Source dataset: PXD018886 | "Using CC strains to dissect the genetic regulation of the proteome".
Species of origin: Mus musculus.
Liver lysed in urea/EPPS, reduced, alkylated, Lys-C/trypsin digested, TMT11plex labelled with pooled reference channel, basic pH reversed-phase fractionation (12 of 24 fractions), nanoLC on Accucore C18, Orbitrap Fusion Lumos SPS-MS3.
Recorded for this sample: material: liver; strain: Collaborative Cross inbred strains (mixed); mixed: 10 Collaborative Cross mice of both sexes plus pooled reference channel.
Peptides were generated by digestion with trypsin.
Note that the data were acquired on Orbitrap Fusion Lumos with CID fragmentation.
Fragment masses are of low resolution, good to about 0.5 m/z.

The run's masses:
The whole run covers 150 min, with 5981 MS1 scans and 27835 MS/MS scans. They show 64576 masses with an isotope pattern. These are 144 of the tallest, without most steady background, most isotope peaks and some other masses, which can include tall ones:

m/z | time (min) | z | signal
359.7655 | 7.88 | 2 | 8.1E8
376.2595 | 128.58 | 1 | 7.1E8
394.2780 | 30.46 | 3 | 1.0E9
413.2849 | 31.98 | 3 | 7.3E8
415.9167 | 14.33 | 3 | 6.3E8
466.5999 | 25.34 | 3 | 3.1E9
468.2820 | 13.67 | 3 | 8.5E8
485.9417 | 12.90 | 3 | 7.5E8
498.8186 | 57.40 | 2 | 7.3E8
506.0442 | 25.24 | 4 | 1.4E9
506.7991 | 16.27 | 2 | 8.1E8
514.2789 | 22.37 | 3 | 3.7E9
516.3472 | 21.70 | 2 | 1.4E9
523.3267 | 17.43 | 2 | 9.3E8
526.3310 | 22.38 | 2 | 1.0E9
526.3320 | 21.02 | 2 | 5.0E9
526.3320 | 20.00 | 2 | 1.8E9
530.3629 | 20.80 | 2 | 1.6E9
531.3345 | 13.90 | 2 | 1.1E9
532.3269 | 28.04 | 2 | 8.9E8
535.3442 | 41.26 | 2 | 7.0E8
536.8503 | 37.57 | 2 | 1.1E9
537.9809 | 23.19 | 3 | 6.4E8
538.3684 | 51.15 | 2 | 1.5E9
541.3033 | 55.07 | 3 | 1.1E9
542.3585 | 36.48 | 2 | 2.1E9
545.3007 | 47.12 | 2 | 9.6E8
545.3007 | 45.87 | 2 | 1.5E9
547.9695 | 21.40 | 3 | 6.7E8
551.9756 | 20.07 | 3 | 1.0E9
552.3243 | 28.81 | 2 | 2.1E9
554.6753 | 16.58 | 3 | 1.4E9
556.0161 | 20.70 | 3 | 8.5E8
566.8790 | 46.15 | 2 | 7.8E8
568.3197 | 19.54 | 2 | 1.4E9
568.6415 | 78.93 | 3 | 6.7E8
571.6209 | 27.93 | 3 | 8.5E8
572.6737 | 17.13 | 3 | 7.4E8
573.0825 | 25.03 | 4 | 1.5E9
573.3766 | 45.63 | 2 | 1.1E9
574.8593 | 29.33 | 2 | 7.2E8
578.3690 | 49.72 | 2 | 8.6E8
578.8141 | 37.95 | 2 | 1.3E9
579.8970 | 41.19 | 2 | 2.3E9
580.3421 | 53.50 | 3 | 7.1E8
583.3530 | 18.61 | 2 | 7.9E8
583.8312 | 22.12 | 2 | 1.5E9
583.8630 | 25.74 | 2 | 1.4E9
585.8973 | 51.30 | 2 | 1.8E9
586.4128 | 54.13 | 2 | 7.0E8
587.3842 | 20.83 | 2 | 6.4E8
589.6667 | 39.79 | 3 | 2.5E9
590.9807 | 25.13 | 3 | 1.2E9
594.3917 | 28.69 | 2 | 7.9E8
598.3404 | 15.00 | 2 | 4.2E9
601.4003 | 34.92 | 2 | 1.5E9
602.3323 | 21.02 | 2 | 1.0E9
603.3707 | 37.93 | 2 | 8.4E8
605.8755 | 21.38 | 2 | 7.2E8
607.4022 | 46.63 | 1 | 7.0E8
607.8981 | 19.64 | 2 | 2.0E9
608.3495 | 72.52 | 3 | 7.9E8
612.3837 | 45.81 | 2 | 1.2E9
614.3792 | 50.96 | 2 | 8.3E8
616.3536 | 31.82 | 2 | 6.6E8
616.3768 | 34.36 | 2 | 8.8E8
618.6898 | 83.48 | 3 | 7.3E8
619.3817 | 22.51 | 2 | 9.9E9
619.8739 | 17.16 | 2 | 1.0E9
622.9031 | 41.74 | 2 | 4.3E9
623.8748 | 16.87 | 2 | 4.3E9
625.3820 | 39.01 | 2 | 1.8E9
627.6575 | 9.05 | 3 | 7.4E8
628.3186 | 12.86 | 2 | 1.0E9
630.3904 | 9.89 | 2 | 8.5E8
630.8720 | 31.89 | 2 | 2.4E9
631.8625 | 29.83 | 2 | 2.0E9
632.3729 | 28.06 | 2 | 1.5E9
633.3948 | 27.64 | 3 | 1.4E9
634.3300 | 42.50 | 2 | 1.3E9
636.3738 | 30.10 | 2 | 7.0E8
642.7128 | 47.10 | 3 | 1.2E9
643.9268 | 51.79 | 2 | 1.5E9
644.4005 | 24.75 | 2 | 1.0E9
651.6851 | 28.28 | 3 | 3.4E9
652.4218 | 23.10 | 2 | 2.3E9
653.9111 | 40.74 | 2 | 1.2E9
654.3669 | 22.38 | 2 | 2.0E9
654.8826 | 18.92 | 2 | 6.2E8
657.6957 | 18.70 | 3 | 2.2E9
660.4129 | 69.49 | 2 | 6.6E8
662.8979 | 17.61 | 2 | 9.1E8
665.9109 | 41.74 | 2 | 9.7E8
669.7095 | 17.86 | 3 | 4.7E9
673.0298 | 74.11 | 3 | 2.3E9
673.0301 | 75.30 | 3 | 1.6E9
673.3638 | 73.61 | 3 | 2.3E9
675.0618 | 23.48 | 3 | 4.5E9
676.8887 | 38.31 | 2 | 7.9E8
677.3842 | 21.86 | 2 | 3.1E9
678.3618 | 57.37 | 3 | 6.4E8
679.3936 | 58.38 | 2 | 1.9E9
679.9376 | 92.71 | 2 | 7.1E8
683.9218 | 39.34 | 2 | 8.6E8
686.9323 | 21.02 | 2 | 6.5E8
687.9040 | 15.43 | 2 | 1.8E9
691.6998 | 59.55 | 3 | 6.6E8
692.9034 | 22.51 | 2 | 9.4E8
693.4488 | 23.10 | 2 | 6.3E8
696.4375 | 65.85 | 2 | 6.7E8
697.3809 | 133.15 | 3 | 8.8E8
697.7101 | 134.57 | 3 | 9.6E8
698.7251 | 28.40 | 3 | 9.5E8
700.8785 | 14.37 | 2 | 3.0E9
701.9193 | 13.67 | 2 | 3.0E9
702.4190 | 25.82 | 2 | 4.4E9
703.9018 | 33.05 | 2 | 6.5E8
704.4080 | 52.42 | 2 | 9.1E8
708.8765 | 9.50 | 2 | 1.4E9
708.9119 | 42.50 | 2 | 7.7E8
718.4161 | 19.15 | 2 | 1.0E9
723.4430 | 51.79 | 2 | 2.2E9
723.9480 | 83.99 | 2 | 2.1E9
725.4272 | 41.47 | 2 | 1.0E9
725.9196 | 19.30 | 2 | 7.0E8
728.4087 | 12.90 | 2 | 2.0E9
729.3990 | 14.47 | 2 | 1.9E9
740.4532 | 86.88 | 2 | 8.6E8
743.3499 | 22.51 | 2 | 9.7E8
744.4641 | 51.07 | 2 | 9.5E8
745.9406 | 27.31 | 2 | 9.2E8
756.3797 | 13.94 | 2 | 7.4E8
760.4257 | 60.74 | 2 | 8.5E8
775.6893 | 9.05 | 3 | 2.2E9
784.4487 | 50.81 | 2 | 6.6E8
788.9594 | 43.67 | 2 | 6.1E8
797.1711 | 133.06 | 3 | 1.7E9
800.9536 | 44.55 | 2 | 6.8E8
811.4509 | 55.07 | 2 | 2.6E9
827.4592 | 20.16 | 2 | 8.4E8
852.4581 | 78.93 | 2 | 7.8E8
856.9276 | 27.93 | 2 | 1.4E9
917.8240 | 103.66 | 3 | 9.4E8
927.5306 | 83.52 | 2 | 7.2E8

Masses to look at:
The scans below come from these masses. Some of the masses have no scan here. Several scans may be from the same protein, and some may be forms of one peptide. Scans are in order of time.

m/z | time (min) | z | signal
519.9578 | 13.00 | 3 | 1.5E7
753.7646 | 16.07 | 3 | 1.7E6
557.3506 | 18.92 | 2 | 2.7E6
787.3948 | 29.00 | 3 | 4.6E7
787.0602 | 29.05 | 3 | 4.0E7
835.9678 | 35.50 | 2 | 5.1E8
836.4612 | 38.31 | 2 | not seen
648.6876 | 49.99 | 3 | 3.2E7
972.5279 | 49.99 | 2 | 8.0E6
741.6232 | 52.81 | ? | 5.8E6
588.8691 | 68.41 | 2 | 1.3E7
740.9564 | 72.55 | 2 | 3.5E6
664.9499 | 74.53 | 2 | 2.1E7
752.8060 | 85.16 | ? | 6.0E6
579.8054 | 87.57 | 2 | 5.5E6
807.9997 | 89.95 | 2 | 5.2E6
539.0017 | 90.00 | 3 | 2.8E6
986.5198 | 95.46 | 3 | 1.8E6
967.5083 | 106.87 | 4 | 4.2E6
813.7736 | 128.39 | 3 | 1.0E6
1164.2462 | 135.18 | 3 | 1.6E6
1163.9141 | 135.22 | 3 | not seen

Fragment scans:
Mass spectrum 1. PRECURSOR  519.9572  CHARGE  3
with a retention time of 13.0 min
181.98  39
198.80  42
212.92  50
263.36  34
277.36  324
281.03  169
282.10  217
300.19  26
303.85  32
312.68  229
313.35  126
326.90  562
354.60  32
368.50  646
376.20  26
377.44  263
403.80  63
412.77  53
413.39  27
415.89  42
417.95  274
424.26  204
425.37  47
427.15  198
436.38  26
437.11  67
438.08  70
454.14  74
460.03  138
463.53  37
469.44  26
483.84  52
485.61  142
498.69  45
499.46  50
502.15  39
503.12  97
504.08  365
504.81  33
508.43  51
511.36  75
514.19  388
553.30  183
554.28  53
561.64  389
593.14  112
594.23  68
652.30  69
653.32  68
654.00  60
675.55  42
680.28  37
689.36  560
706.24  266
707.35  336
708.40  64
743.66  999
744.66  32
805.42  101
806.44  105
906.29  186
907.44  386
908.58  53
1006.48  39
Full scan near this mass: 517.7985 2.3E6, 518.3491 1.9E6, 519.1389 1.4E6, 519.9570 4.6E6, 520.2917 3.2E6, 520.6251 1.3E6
Annotated peaks:
mz,ion
181.98,y1
277.36,b3++
326.90,b4++
377.44,b5++
417.95,b6-H2O++
424.26,b2
425.37,b2 iso1
427.15,b6++
437.11,y4
503.12,y9++
514.19,parent-H2O+++
553.30,b3
554.28,b3 iso1
561.64,b8++
593.14,y5
652.30,b4
689.36,b11++
706.24,y6
805.42,y7
906.29,y8
Candidate peptides:
1. [TMT6plex]-GHEVTVLRPSAY (0.99)
Protein: UDP-glucuronosyltransferase 2B17 (Ugt2b17, P17717)

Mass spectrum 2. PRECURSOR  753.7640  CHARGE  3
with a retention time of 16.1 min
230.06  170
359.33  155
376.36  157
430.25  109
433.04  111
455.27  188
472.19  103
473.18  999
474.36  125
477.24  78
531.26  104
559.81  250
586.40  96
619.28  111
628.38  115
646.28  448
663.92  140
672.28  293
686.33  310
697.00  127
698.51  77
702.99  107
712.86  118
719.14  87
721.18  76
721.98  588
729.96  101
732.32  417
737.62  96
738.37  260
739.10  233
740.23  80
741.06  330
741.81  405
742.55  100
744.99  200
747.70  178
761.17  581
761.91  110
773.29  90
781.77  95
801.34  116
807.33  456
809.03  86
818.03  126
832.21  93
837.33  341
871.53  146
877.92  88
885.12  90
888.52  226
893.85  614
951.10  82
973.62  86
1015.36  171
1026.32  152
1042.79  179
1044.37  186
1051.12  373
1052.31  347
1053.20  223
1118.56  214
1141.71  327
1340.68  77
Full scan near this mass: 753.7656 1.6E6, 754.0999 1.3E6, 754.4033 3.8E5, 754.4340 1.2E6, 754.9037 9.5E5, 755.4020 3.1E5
Annotated peaks:
mz,ion
359.33,b1 or y1-NH3
376.36,y1
430.25,b2
455.27,y2-H2O
473.18,y2
474.36,y2 iso1
531.26,b3
559.81,b6++
586.40,y3
646.28,b4
686.33,b9++
729.96,b10++
741.06,y10-H2O++
761.17,b5
773.29,b11++
801.34,y5
807.33,y11++
837.33,b12++
871.53,y6-NH3
885.12,b13-H2O++
888.52,y6
893.85,b13++
951.10,y14++
1118.56,b6
1141.71,y9
Candidate peptides:
1. [TMT6plex]-EATDDK[TMT6plex]PGVSSQLPK[TMT6plex] (0.99)
Protein: Zinc finger and BTB domain containing 21 (Zbtb21, E9Q444)

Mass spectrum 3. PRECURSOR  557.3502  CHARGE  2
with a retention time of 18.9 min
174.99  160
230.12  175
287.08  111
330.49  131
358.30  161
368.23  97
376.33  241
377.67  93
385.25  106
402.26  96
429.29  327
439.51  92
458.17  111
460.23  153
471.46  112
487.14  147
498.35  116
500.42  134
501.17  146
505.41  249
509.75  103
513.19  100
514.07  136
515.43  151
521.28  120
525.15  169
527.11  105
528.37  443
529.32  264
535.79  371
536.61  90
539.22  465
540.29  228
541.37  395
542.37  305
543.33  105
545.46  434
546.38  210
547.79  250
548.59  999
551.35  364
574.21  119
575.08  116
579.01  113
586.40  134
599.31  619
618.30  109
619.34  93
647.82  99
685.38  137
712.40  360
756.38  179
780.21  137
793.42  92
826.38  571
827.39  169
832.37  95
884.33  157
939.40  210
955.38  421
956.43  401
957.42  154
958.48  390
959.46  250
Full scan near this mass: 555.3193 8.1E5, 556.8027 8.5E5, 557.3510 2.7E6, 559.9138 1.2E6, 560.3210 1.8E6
Annotated peaks:
mz,ion
174.99,y1
287.08,b1
358.30,b2
385.25,y3-NH3
402.26,y3
429.29,b3
515.43,y4
528.37,b4
548.59,parent-H2O++
586.40,y5
599.31,b5
685.38,y6
712.40,b6
756.38,y7
826.38,b7
939.40,b8
Candidate peptides:
1. [TMT6plex]-GAAVALNIR (0.99)
Protein: UDP-glucuronosyltransferase 2B17 (Ugt2b17, P17717)

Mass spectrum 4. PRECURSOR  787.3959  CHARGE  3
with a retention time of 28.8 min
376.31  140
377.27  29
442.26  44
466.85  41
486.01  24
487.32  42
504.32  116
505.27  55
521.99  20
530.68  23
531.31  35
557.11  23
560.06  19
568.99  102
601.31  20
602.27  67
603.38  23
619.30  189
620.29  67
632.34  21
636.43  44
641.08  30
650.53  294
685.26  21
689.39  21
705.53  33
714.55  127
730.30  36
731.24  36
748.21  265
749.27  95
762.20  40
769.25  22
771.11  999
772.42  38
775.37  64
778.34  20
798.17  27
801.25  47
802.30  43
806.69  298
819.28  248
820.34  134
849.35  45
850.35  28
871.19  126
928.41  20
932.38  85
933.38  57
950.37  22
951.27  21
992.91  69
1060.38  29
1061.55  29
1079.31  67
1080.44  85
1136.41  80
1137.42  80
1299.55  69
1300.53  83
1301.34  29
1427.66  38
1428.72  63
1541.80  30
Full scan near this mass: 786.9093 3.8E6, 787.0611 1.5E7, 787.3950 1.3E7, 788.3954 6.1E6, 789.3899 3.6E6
Annotated peaks:
mz,ion
376.31,y1
377.27,y1 iso1
442.26,b2
504.32,y2
530.68,y7++
568.99,b8++
619.30,y3
620.29,y3 iso1
650.53,b9++
689.39,b4
714.55,b10++
730.30,y4-H2O
731.24,y4-NH3
748.21,y4
749.27,y4 iso1
771.11,b11++
801.25,y5-H2O
806.69,b12++
819.28,y5
820.34,y5 iso1
849.35,b5
850.35,b5 iso1
871.19,b13++
932.38,y6
933.38,y6 iso1
950.37,b6
1060.38,y7
1079.31,b7
1136.41,b8
1299.55,b9
1427.66,b10
Candidate peptides:
1. [TMT6plex]-VIC[Carbamidomethyl]SC[Carbamidomethyl]TEGYQLAEDQK[TMT6plex] at M+1 (0.99)
Protein: Coagulation factor IX (F9, P16294)

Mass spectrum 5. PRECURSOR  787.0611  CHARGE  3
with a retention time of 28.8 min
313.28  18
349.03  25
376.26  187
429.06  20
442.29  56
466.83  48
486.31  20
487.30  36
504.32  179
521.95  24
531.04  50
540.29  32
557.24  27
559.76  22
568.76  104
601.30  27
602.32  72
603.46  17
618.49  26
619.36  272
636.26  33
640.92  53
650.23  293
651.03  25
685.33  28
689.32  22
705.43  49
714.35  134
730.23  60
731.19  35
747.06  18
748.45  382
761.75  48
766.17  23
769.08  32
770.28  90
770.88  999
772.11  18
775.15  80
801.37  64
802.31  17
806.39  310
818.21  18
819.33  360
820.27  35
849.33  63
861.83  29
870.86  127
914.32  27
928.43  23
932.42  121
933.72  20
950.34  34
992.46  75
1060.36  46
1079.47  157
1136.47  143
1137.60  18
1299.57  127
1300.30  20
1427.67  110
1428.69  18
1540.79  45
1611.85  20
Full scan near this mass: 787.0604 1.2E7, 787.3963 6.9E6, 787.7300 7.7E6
Annotated peaks:
mz,ion
376.26,y1
442.29,b2
466.83,y6++
486.31,y2-H2O
487.30,y2-NH3
504.32,y2
559.76,b8-H2O++
568.76,b8++
601.30,y3-H2O
619.36,y3
640.92,y9++
650.23,b9++
689.32,b4
714.35,b10++
748.45,y4
770.88,b11++
801.37,y5-H2O
802.31,y5-H2O iso1
806.39,b12++
819.33,y5
820.27,y5 iso1
849.33,b5
928.43,b14++
932.42,y6 or b6-H2O
992.46,b15++
1079.47,b7
1136.47,b8
1137.60,b8 iso1
1299.57,b9
1427.67,b10
1428.69,b10 iso1
1540.79,b11
1611.85,b12
Candidate peptides:
1. [TMT6plex]-VIC[Carbamidomethyl]SC[Carbamidomethyl]TEGYQLAEDQK[TMT6plex] (0.99)
Protein: Coagulation factor IX (F9, P16294)

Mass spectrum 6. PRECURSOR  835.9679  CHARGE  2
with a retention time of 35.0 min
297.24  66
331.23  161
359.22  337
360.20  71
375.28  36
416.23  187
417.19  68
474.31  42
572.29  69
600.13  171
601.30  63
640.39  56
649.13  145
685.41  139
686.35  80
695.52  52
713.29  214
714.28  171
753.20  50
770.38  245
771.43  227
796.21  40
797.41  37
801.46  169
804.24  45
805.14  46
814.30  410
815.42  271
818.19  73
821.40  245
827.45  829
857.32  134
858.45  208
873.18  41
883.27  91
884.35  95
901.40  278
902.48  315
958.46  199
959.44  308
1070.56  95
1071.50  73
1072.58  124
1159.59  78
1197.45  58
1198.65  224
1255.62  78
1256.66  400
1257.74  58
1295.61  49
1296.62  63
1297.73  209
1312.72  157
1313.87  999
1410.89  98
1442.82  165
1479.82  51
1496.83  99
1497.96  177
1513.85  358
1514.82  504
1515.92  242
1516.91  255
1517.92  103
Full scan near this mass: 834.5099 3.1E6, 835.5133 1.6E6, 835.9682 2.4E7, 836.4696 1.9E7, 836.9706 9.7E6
Annotated peaks:
mz,ion
331.23,a1
359.22,b1
360.20,b1 iso1
375.28,y3
416.23,b2
417.19,b2 iso1
474.31,y4
572.29,a4
600.13,b4
601.30,b4 iso1
685.41,a5
695.52,b5-H2O
713.29,b5
770.38,y7
796.21,b6-H2O
814.30,b6
815.42,b6 iso1
857.32,y8
883.27,b7-H2O
901.40,b7
958.46,y9
1197.45,b10
1255.62,y12
1295.61,y13-NH3
1296.62,b11
1312.72,y13
1479.82,b13-NH3
1496.83,b13
Candidate peptides:
1. [TMT6plex]-EGPSLTSPAQVLSR (0.99)
Protein: Triokinase/FMN cyclase (Tkfc, Q8VC30)

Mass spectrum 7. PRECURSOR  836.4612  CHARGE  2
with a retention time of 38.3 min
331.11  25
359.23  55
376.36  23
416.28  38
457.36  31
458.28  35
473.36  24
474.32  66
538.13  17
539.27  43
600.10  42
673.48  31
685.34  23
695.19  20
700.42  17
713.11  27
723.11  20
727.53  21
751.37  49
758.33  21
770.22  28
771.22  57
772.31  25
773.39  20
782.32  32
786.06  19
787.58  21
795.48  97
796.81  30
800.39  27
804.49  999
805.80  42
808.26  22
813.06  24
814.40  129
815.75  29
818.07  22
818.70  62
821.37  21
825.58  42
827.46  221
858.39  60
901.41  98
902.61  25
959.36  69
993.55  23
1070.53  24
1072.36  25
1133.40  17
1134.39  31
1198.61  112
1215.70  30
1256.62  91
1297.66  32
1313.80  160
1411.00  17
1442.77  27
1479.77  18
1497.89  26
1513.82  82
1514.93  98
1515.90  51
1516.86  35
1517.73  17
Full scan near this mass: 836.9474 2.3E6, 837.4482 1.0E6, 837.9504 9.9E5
Against scan 6, this peptide measures about 0.99 Da heavier. The peaks in common include that scan's b1, b2, b6, b7 and y4.
Annotated peaks:
mz,ion
331.11,a1
359.23,b1
416.28,b2
457.36,y4-NH3
474.32,y4
685.34,a5
814.40,b6
827.46,parent-H2O++
858.39,y8
901.41,b7
959.36,y9
1198.61,b10
1256.62,y12
1297.66,b11
1313.80,y13
1479.77,b13-H2O
1497.89,b13
Candidate peptides:
1. [TMT6plex]-EGPSLTSPAQ[Deamidated]VLSR (0.55)
Protein: Triokinase/FMN cyclase (Tkfc, Q8VC30), if the peptide is right

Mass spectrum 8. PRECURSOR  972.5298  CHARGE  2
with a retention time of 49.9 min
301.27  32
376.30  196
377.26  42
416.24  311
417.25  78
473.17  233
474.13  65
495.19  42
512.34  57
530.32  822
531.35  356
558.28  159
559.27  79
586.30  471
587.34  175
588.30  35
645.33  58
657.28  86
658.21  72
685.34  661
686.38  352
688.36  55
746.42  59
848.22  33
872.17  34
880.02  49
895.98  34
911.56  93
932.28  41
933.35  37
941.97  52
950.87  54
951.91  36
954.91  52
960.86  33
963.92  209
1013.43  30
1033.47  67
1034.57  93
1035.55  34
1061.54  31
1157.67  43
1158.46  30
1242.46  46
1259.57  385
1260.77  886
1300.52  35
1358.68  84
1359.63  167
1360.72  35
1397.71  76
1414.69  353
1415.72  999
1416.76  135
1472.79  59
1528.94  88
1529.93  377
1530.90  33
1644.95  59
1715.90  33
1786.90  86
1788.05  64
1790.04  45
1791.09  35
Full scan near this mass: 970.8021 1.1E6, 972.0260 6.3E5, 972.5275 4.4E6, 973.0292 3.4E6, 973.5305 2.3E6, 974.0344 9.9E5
Annotated peaks:
mz,ion
301.27,b1
376.30,y1
377.26,y1 iso1
416.24,b2
417.25,b2 iso1
473.17,b3 or y2
512.34,y3-H2O
530.32,y3
531.35,y3 iso1
558.28,a4
586.30,b4
587.34,b4 iso1
645.33,y4
657.28,a5
685.34,b5
686.38,b5 iso1
746.42,y5
911.56,b7
1033.47,y7
1259.57,y9
1358.68,y10
1414.69,b11
1528.94,y12
Candidate peptides:
1. [TMT6plex]-ADGIVPETWTDGPK[TMT6plex] (0.99)
Protein: Large ribosomal subunit protein uL24m (Mrpl24, Q9CQ06)

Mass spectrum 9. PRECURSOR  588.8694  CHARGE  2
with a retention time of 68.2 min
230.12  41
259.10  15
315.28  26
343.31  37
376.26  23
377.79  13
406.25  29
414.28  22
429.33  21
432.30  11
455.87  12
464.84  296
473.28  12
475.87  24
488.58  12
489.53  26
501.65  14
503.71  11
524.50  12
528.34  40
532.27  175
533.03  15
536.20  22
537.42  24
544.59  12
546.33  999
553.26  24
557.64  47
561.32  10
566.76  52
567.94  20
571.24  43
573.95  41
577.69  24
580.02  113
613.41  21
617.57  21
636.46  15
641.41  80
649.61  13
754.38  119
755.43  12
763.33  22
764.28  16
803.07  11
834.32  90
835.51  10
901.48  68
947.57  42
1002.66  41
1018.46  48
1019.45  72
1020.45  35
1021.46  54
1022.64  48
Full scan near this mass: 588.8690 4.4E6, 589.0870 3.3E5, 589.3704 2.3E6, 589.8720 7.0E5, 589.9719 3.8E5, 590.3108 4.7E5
Annotated peaks:
mz,ion
315.28,a1
343.31,b1
406.25,y3-NH3
414.28,b2
528.34,b3
536.20,y4
580.02,parent-H2O++
613.41,a4
641.41,b4
754.38,b5
755.43,b5 iso1
763.33,y6
834.32,y7
835.51,y7 iso1
901.48,b6
1002.66,b7
Candidate peptides:
1. [TMT6plex]-LANLLFTR (0.50)
2. [TMT6plex]-LANILFTR (0.50)
I/L variants: identical fragment masses.
Protein: Retinol dehydrogenase 12 (Rdh12, Q8BYK4) (or a close relative)

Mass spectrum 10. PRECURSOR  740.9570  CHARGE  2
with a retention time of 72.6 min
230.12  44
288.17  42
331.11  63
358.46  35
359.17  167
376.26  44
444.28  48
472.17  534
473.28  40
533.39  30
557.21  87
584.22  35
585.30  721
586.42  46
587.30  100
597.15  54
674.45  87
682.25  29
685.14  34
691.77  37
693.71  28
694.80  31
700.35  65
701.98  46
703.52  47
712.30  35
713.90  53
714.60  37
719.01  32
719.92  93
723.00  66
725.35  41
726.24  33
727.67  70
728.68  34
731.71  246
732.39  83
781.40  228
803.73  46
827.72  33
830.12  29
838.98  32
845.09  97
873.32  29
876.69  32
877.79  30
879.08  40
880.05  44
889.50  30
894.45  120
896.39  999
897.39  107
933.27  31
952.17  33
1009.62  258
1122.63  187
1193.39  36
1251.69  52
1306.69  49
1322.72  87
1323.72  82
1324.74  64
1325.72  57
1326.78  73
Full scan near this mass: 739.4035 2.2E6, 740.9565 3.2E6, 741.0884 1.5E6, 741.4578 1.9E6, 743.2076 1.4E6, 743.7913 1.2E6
Annotated peaks:
mz,ion
288.17,y2
331.11,a1
359.17,b1
444.28,a2
472.17,b2
473.28,b2 iso1
557.21,a3
585.30,b3
586.42,b3 iso1
587.30,y5
700.35,y6
731.71,parent-H2O++
781.40,b5
894.45,b6
896.39,y8
897.39,y8 iso1
1009.62,y9
1122.63,y10
1306.69,b10
Candidate peptides:
1. [TMT6plex]-ELLPVIGQNLR (0.99)
Protein: Protein HIRA (Hira, Q61666)

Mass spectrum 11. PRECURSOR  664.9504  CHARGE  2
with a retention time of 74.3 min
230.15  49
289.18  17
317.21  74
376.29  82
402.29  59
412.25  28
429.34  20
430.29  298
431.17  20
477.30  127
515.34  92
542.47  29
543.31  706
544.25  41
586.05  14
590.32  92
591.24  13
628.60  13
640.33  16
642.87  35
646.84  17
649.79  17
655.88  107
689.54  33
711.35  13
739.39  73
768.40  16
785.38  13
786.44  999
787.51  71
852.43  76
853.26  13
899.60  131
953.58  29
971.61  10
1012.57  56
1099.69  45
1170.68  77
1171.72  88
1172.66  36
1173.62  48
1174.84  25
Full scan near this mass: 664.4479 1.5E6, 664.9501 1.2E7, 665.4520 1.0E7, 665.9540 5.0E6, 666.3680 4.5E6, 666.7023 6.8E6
Annotated peaks:
mz,ion
289.18,a1
317.21,b1
376.29,y1
402.29,a2
412.25,b2-H2O
430.29,b2
431.17,b2 iso1
477.30,y2
515.34,a3
543.31,b3
544.25,b3 iso1
590.32,y3
591.24,y3 iso1
640.33,b4
655.88,parent-H2O++
689.54,y4
739.39,b5
786.44,y5
787.51,y5 iso1
852.43,b6
853.26,b6 iso1
899.60,y6
953.58,b7
1012.57,y7
Candidate peptides:
1. [TMT6plex]-SLLPVLTK[TMT6plex] (0.99)
Protein: Triokinase/FMN cyclase (Tkfc, Q8VC30)

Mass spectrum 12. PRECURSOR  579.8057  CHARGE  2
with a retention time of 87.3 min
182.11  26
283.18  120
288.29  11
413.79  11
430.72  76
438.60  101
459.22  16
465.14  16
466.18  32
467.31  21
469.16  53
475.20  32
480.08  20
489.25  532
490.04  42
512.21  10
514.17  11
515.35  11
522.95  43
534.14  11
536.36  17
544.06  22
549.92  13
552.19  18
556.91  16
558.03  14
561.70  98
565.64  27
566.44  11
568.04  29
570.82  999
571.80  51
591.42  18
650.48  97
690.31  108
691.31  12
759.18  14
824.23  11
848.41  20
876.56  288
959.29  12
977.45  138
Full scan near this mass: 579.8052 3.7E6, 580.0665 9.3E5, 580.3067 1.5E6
Annotated peaks:
mz,ion
182.11,y1
283.18,y2
469.16,y3
570.82,parent-H2O++
690.31,b4
691.31,b4 iso1
848.41,a5
876.56,b5
977.45,b6
Candidate peptides:
1. [TMT6plex]-FVDVWTY (0.95)
Protein: UDP-glucuronosyltransferase 2B17 (Ugt2b17, P17717)

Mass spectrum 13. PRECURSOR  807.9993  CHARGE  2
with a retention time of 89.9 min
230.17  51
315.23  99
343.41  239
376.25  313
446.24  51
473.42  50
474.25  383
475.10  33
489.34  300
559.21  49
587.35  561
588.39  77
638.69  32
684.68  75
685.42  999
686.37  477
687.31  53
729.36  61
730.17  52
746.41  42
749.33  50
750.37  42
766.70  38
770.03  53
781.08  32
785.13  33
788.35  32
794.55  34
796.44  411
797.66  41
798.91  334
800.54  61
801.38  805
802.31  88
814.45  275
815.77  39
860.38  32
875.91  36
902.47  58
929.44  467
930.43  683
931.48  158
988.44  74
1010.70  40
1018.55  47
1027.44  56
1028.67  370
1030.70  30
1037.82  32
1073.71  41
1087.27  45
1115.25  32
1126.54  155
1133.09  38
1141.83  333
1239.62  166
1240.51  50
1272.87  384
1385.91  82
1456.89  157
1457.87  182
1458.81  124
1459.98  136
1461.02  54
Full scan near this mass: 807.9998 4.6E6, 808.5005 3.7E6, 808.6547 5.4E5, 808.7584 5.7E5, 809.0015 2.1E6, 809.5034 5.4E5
Annotated peaks:
mz,ion
315.23,a1
376.25,y1
446.24,a2
474.25,b2
475.10,b2 iso1
489.34,y2
587.35,b3
588.39,y3
685.42,y4
798.91,parent-H2O++
801.38,b5
802.31,b5 iso1
814.45,y5
902.47,a6
929.44,y6
930.43,b6
931.48,b6 iso1
1010.70,y7-H2O
1027.44,b7
1028.67,y7
1126.54,b8
1141.83,y8
1239.62,b9
1240.51,b9 iso1
1272.87,y9
Candidate peptides:
1. [TMT6plex]-LMLVDEPVLK[TMT6plex] (0.99)
Protein: Triokinase/FMN cyclase (Tkfc, Q8VC30)

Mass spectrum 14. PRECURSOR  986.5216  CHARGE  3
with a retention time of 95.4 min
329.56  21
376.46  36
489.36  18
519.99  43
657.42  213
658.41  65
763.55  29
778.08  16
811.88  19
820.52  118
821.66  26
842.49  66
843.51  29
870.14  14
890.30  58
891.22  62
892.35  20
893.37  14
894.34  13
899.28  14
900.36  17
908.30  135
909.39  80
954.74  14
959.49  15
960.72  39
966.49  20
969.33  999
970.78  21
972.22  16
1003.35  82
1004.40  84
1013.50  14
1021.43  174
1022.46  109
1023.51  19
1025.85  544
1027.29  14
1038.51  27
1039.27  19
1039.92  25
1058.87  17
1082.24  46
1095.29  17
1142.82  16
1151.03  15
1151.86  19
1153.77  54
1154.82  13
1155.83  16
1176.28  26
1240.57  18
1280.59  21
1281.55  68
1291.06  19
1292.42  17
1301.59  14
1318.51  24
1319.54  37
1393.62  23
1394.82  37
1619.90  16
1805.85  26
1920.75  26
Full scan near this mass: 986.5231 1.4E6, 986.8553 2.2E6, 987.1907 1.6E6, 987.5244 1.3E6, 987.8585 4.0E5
Annotated peaks:
mz,ion
376.46,y1
519.99,y8++
657.42,y4
658.41,y4 iso1
763.55,y13++
820.52,y14++
842.49,y6
843.51,y6 iso1
890.30,b8-H2O
891.22,b8-NH3
892.35,b8-NH3 iso1
908.30,b8
909.39,b8 iso1
969.33,y17++
1003.35,b9-H2O
1004.40,b9-NH3
1021.43,b9
1022.46,b9 iso1
1025.85,y18++
1038.51,y8
1082.24,y19++
1153.77,y9
1154.82,y9 iso1
1176.28,y21++
1318.51,b12
Candidate peptides:
1. TEFTQGMILPTVNGESVDPVGQPALK[TMT6plex] (0.99)
Protein: Activator of 90 kDa heat shock protein ATPase homolog 1 (Ahsa1, Q8BK64)

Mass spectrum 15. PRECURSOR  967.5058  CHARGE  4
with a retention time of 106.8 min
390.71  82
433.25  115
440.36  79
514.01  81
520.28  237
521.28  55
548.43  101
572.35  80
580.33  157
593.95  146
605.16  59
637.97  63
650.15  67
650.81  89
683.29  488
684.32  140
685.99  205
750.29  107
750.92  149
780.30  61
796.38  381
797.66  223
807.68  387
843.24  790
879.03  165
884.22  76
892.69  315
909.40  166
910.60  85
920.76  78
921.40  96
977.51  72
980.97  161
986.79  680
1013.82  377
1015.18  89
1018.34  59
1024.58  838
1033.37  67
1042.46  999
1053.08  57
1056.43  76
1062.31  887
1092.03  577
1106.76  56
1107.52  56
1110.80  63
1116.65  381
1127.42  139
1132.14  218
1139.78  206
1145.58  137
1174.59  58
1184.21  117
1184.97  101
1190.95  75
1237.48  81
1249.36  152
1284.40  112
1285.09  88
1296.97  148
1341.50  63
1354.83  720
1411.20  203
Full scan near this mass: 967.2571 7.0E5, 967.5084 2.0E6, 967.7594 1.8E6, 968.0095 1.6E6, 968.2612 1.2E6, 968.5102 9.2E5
Annotated peaks:
mz,ion
390.71,b5++
433.25,y2
440.36,b6++
514.01,b7++
520.28,y3
521.28,y3 iso1
572.35,b3
580.33,y8++
593.95,b8++
650.15,b9++
683.29,y4
684.32,y4 iso1
685.99,b10++
750.29,b11++
780.30,b5
796.38,y5
807.68,b12++
843.24,b13++
892.69,b14++
909.40,y6
921.40,b15++
986.79,b25+++
1013.82,y16++
1024.58,b26+++
1033.37,y17-H2O++
1042.46,y17++
1062.31,b18++ or b27+++
1092.03,y18++
1116.65,b28+++
1127.42,y19++
1145.58,b29+++
1190.95,b20++
1249.36,y21++
1284.40,y22++
1296.97,b22++
1354.83,b23++
1411.20,b24++
Candidate peptides:
1. [TMT6plex]-DNLHAVFC[Carbamidomethyl]LAENAVGPN[Deamidated]ATRPDDIHLLYSGK[TMT6plex] (0.40)
2. [TMT6plex]-DNLHAVFC[Carbamidomethyl]LAEN[Deamidated]AVGPNATRPDDIHLLYSGK[TMT6plex] (0.30)
3. [TMT6plex]-DNLHAVFC[Carbamidomethyl]LAENAVGPNATR[Deamidated]PDDIHLLYSGK[TMT6plex] (0.05)
Same sequence; the site is what is uncertain.
Protein: Probable aminopeptidase NPEPL1 (Npepl1, Q6NSR8), if the peptide is right

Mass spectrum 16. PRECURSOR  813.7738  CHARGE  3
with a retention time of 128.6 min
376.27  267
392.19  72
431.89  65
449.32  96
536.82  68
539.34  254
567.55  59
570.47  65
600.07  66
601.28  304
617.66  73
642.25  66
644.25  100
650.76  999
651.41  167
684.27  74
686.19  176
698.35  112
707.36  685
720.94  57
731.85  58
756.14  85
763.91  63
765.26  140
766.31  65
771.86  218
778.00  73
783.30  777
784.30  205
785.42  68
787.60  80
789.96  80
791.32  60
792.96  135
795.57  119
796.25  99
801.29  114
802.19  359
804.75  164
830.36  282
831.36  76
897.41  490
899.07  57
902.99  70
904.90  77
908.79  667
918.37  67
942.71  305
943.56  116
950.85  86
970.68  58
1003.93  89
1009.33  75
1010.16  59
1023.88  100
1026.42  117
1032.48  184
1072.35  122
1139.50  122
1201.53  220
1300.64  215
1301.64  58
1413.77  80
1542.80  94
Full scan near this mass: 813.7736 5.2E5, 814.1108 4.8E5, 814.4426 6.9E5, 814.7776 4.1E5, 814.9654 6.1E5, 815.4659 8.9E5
Annotated peaks:
mz,ion
376.27,y1
392.19,y4++
449.32,y5++
536.82,b8++
539.34,y2
570.47,y7++
601.28,b9++
644.25,b4
650.76,b10++
684.27,y9++
686.19,y3
698.35,b11-H2O++
707.36,b11++
765.26,y4-H2O
771.86,b12++
783.30,y4
784.30,y4 iso1
830.36,b6
831.36,b6 iso1
897.41,y5
950.85,b15++
1026.42,y6
1032.48,b16++
1072.35,b8
1139.50,y7
1201.53,b9
1300.64,b10
1301.64,b10 iso1
1413.77,b11
1542.80,b12
Candidate peptides:
1. [TMT6plex]-SDVLN[Deamidated]ALEEVIENPFYK[TMT6plex] (0.95)
Protein: UDP-glucuronosyltransferase 2B17 (Ugt2b17, P17717)

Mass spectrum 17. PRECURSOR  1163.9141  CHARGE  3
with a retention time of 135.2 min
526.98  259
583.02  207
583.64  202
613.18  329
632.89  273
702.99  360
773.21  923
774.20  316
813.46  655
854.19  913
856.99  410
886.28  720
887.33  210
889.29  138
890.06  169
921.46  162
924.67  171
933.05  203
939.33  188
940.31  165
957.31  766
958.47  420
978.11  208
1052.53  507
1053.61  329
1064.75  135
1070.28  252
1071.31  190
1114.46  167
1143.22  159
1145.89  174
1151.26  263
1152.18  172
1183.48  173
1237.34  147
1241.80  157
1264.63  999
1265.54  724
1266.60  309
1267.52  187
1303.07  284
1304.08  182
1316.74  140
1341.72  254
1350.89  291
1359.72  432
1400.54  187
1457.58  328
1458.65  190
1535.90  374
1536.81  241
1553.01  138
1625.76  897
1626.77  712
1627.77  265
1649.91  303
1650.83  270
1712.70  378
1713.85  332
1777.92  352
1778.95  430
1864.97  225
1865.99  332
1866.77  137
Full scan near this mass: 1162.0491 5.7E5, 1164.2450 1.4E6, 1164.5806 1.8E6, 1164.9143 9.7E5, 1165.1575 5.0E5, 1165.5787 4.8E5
Annotated peaks:
mz,ion
613.18,y4
632.89,b9++
773.21,y5
774.20,y5 iso1
813.46,y14++
856.99,y15++
886.28,y6
887.33,y6 iso1
889.29,b15++
921.46,b6-H2O
933.05,b16++
939.33,y7-H2O or b6
957.31,y7
958.47,y7 iso1
978.11,y18++
1052.53,b7
1053.61,b7 iso1
1070.28,y8 or y20++
1183.48,y9
1264.63,b9
1265.54,b9 iso1
1303.07,b24++
1341.72,y25++
1359.72,b25++
1400.54,y11
1457.58,y12
1458.65,y12 iso1
1535.90,b12
1536.81,b12 iso1
1625.76,y14
1626.77,y14 iso1
1649.91,b13
1650.83,b13 iso1
1712.70,y15
1713.85,y15 iso1
1777.92,b15
1778.95,b15 iso1
1864.97,b16
Candidate peptides:
1. [TMT6plex]-LYTSNMILVSAINGASPAGGC[Carbamidomethyl]LLALC[Carbamidomethyl]C[Carbamidomethyl]DYR (0.99)
Protein: Enoyl-CoA delta isomerase 1, mitochondrial (Eci1, P42125)

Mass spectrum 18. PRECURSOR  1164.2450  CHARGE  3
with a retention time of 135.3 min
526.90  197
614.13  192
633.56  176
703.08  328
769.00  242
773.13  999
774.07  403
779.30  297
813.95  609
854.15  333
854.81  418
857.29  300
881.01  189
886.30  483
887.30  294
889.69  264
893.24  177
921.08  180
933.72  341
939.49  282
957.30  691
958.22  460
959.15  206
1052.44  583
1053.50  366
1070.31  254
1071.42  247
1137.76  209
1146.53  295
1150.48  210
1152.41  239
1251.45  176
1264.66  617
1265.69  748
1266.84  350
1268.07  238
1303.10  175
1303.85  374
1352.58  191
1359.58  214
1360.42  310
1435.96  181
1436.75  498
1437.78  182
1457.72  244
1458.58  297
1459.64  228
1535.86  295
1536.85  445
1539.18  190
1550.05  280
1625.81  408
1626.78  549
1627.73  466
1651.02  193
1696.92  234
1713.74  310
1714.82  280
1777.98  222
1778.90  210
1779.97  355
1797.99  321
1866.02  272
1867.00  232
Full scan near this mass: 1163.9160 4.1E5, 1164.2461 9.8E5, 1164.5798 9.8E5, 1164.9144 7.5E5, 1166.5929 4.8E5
Relative to scan 17, the neutral mass is about 0.99 Da heavier. Shared peaks include scan 17's b12, b24++, b25++, y5, y6, y7, y14 and y15++.
Annotated peaks:
mz,ion
526.90,b7++ or y8-H2O++
773.13,y5
774.07,y5 iso1
857.29,y15++
881.01,b15-H2O++
886.30,y6
887.30,y6 iso1
921.08,y17++
933.72,b16++
939.49,b6
957.30,y7
958.22,y7 iso1
1052.44,b7
1053.50,b7 iso1
1070.31,y8 or y20++
1264.66,b9
1303.10,b24++
1359.58,b25++
1535.86,b12
1625.81,y14
1866.02,b16
1867.00,b16 iso1
Candidate peptides:
1. [TMT6plex]-LYTSNMILVSAIN[Deamidated]GASPAGGC[Carbamidomethyl]LLALC[Carbamidomethyl]C[Carbamidomethyl]DYR (0.60)
2. [TMT6plex]-LYTSN[Deamidated]MILVSAINGASPAGGC[Carbamidomethyl]LLALC[Carbamidomethyl]C[Carbamidomethyl]DYR (0.25)
Same sequence; the site is what is uncertain.
Protein: Enoyl-CoA delta isomerase 1, mitochondrial (Eci1, P42125)

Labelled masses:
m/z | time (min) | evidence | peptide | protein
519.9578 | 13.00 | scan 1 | [TMT6plex]-GHEVTVLRPSAY | Ugt2b17
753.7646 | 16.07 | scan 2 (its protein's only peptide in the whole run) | [TMT6plex]-EATDDK[TMT6plex]PGVSSQLPK[TMT6plex] | Zbtb21 (rests on one peptide)
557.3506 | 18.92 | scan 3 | [TMT6plex]-GAAVALNIR | Ugt2b17
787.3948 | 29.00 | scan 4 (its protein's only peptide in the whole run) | [TMT6plex]-VIC[Carbamidomethyl]SC[Carbamidomethyl]TEGYQLAEDQK[TMT6plex] at M+1 | F9 (rests on one peptide)
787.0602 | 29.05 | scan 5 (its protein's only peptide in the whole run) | [TMT6plex]-VIC[Carbamidomethyl]SC[Carbamidomethyl]TEGYQLAEDQK[TMT6plex] | F9 (rests on one peptide)
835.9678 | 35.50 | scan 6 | [TMT6plex]-EGPSLTSPAQVLSR | Tkfc
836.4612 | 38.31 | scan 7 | [TMT6plex]-EGPSLTSPAQ[Deamidated]VLSR (uncertain) | Tkfc, if the peptide is right
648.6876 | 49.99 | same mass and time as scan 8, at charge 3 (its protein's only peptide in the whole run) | [TMT6plex]-ADGIVPETWTDGPK[TMT6plex] | Mrpl24 (rests on one peptide)
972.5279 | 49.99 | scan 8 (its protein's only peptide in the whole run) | [TMT6plex]-ADGIVPETWTDGPK[TMT6plex] | Mrpl24 (rests on one peptide)
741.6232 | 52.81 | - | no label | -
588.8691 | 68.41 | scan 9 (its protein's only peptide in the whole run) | [TMT6plex]-LANLLFTR (I or L uncertain) | Rdh12 (or a close relative) (rests on one peptide)
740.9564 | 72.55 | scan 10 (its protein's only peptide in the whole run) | [TMT6plex]-ELLPVIGQNLR | Hira (rests on one peptide)
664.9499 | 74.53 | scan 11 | [TMT6plex]-SLLPVLTK[TMT6plex] | Tkfc
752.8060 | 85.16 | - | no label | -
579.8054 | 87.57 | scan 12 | [TMT6plex]-FVDVWTY | Ugt2b17
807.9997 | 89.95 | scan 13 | [TMT6plex]-LMLVDEPVLK[TMT6plex] | Tkfc
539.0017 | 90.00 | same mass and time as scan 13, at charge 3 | [TMT6plex]-LMLVDEPVLK[TMT6plex] | Tkfc
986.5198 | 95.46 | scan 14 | TEFTQGMILPTVNGESVDPVGQPALK[TMT6plex] | Ahsa1
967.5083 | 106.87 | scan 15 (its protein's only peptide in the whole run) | [TMT6plex]-DNLHAVFC[Carbamidomethyl]LAENAVGPN[Deamidated]ATRPDDIHLLYSGK[TMT6plex] (only a guess) | Npepl1, if the peptide is right (rests on one peptide)
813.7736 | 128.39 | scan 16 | [TMT6plex]-SDVLN[Deamidated]ALEEVIENPFYK[TMT6plex] | Ugt2b17
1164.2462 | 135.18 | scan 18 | [TMT6plex]-LYTSNMILVSAIN[Deamidated]GASPAGGC[Carbamidomethyl]LLALC[Carbamidomethyl]C[Carbamidomethyl]DYR (site uncertain) | Eci1
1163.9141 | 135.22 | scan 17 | [TMT6plex]-LYTSNMILVSAINGASPAGGC[Carbamidomethyl]LLALC[Carbamidomethyl]C[Carbamidomethyl]DYR | Eci1

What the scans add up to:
- Scans 1, 3, 12 and 16: 4 peptides of UDP-glucuronosyltransferase 2B17 (Ugt2b17, P17717). These scans cover residues 50-61, 93-99, 411-419 and 424-440 of its 530 residues.
- Scans 6, 11 and 13: 3 peptides of Triokinase/FMN cyclase (Tkfc, Q8VC30). These scans cover residues 316-325, 421-434 and 515-522 of its 578 residues. Scan 7 may belong here too.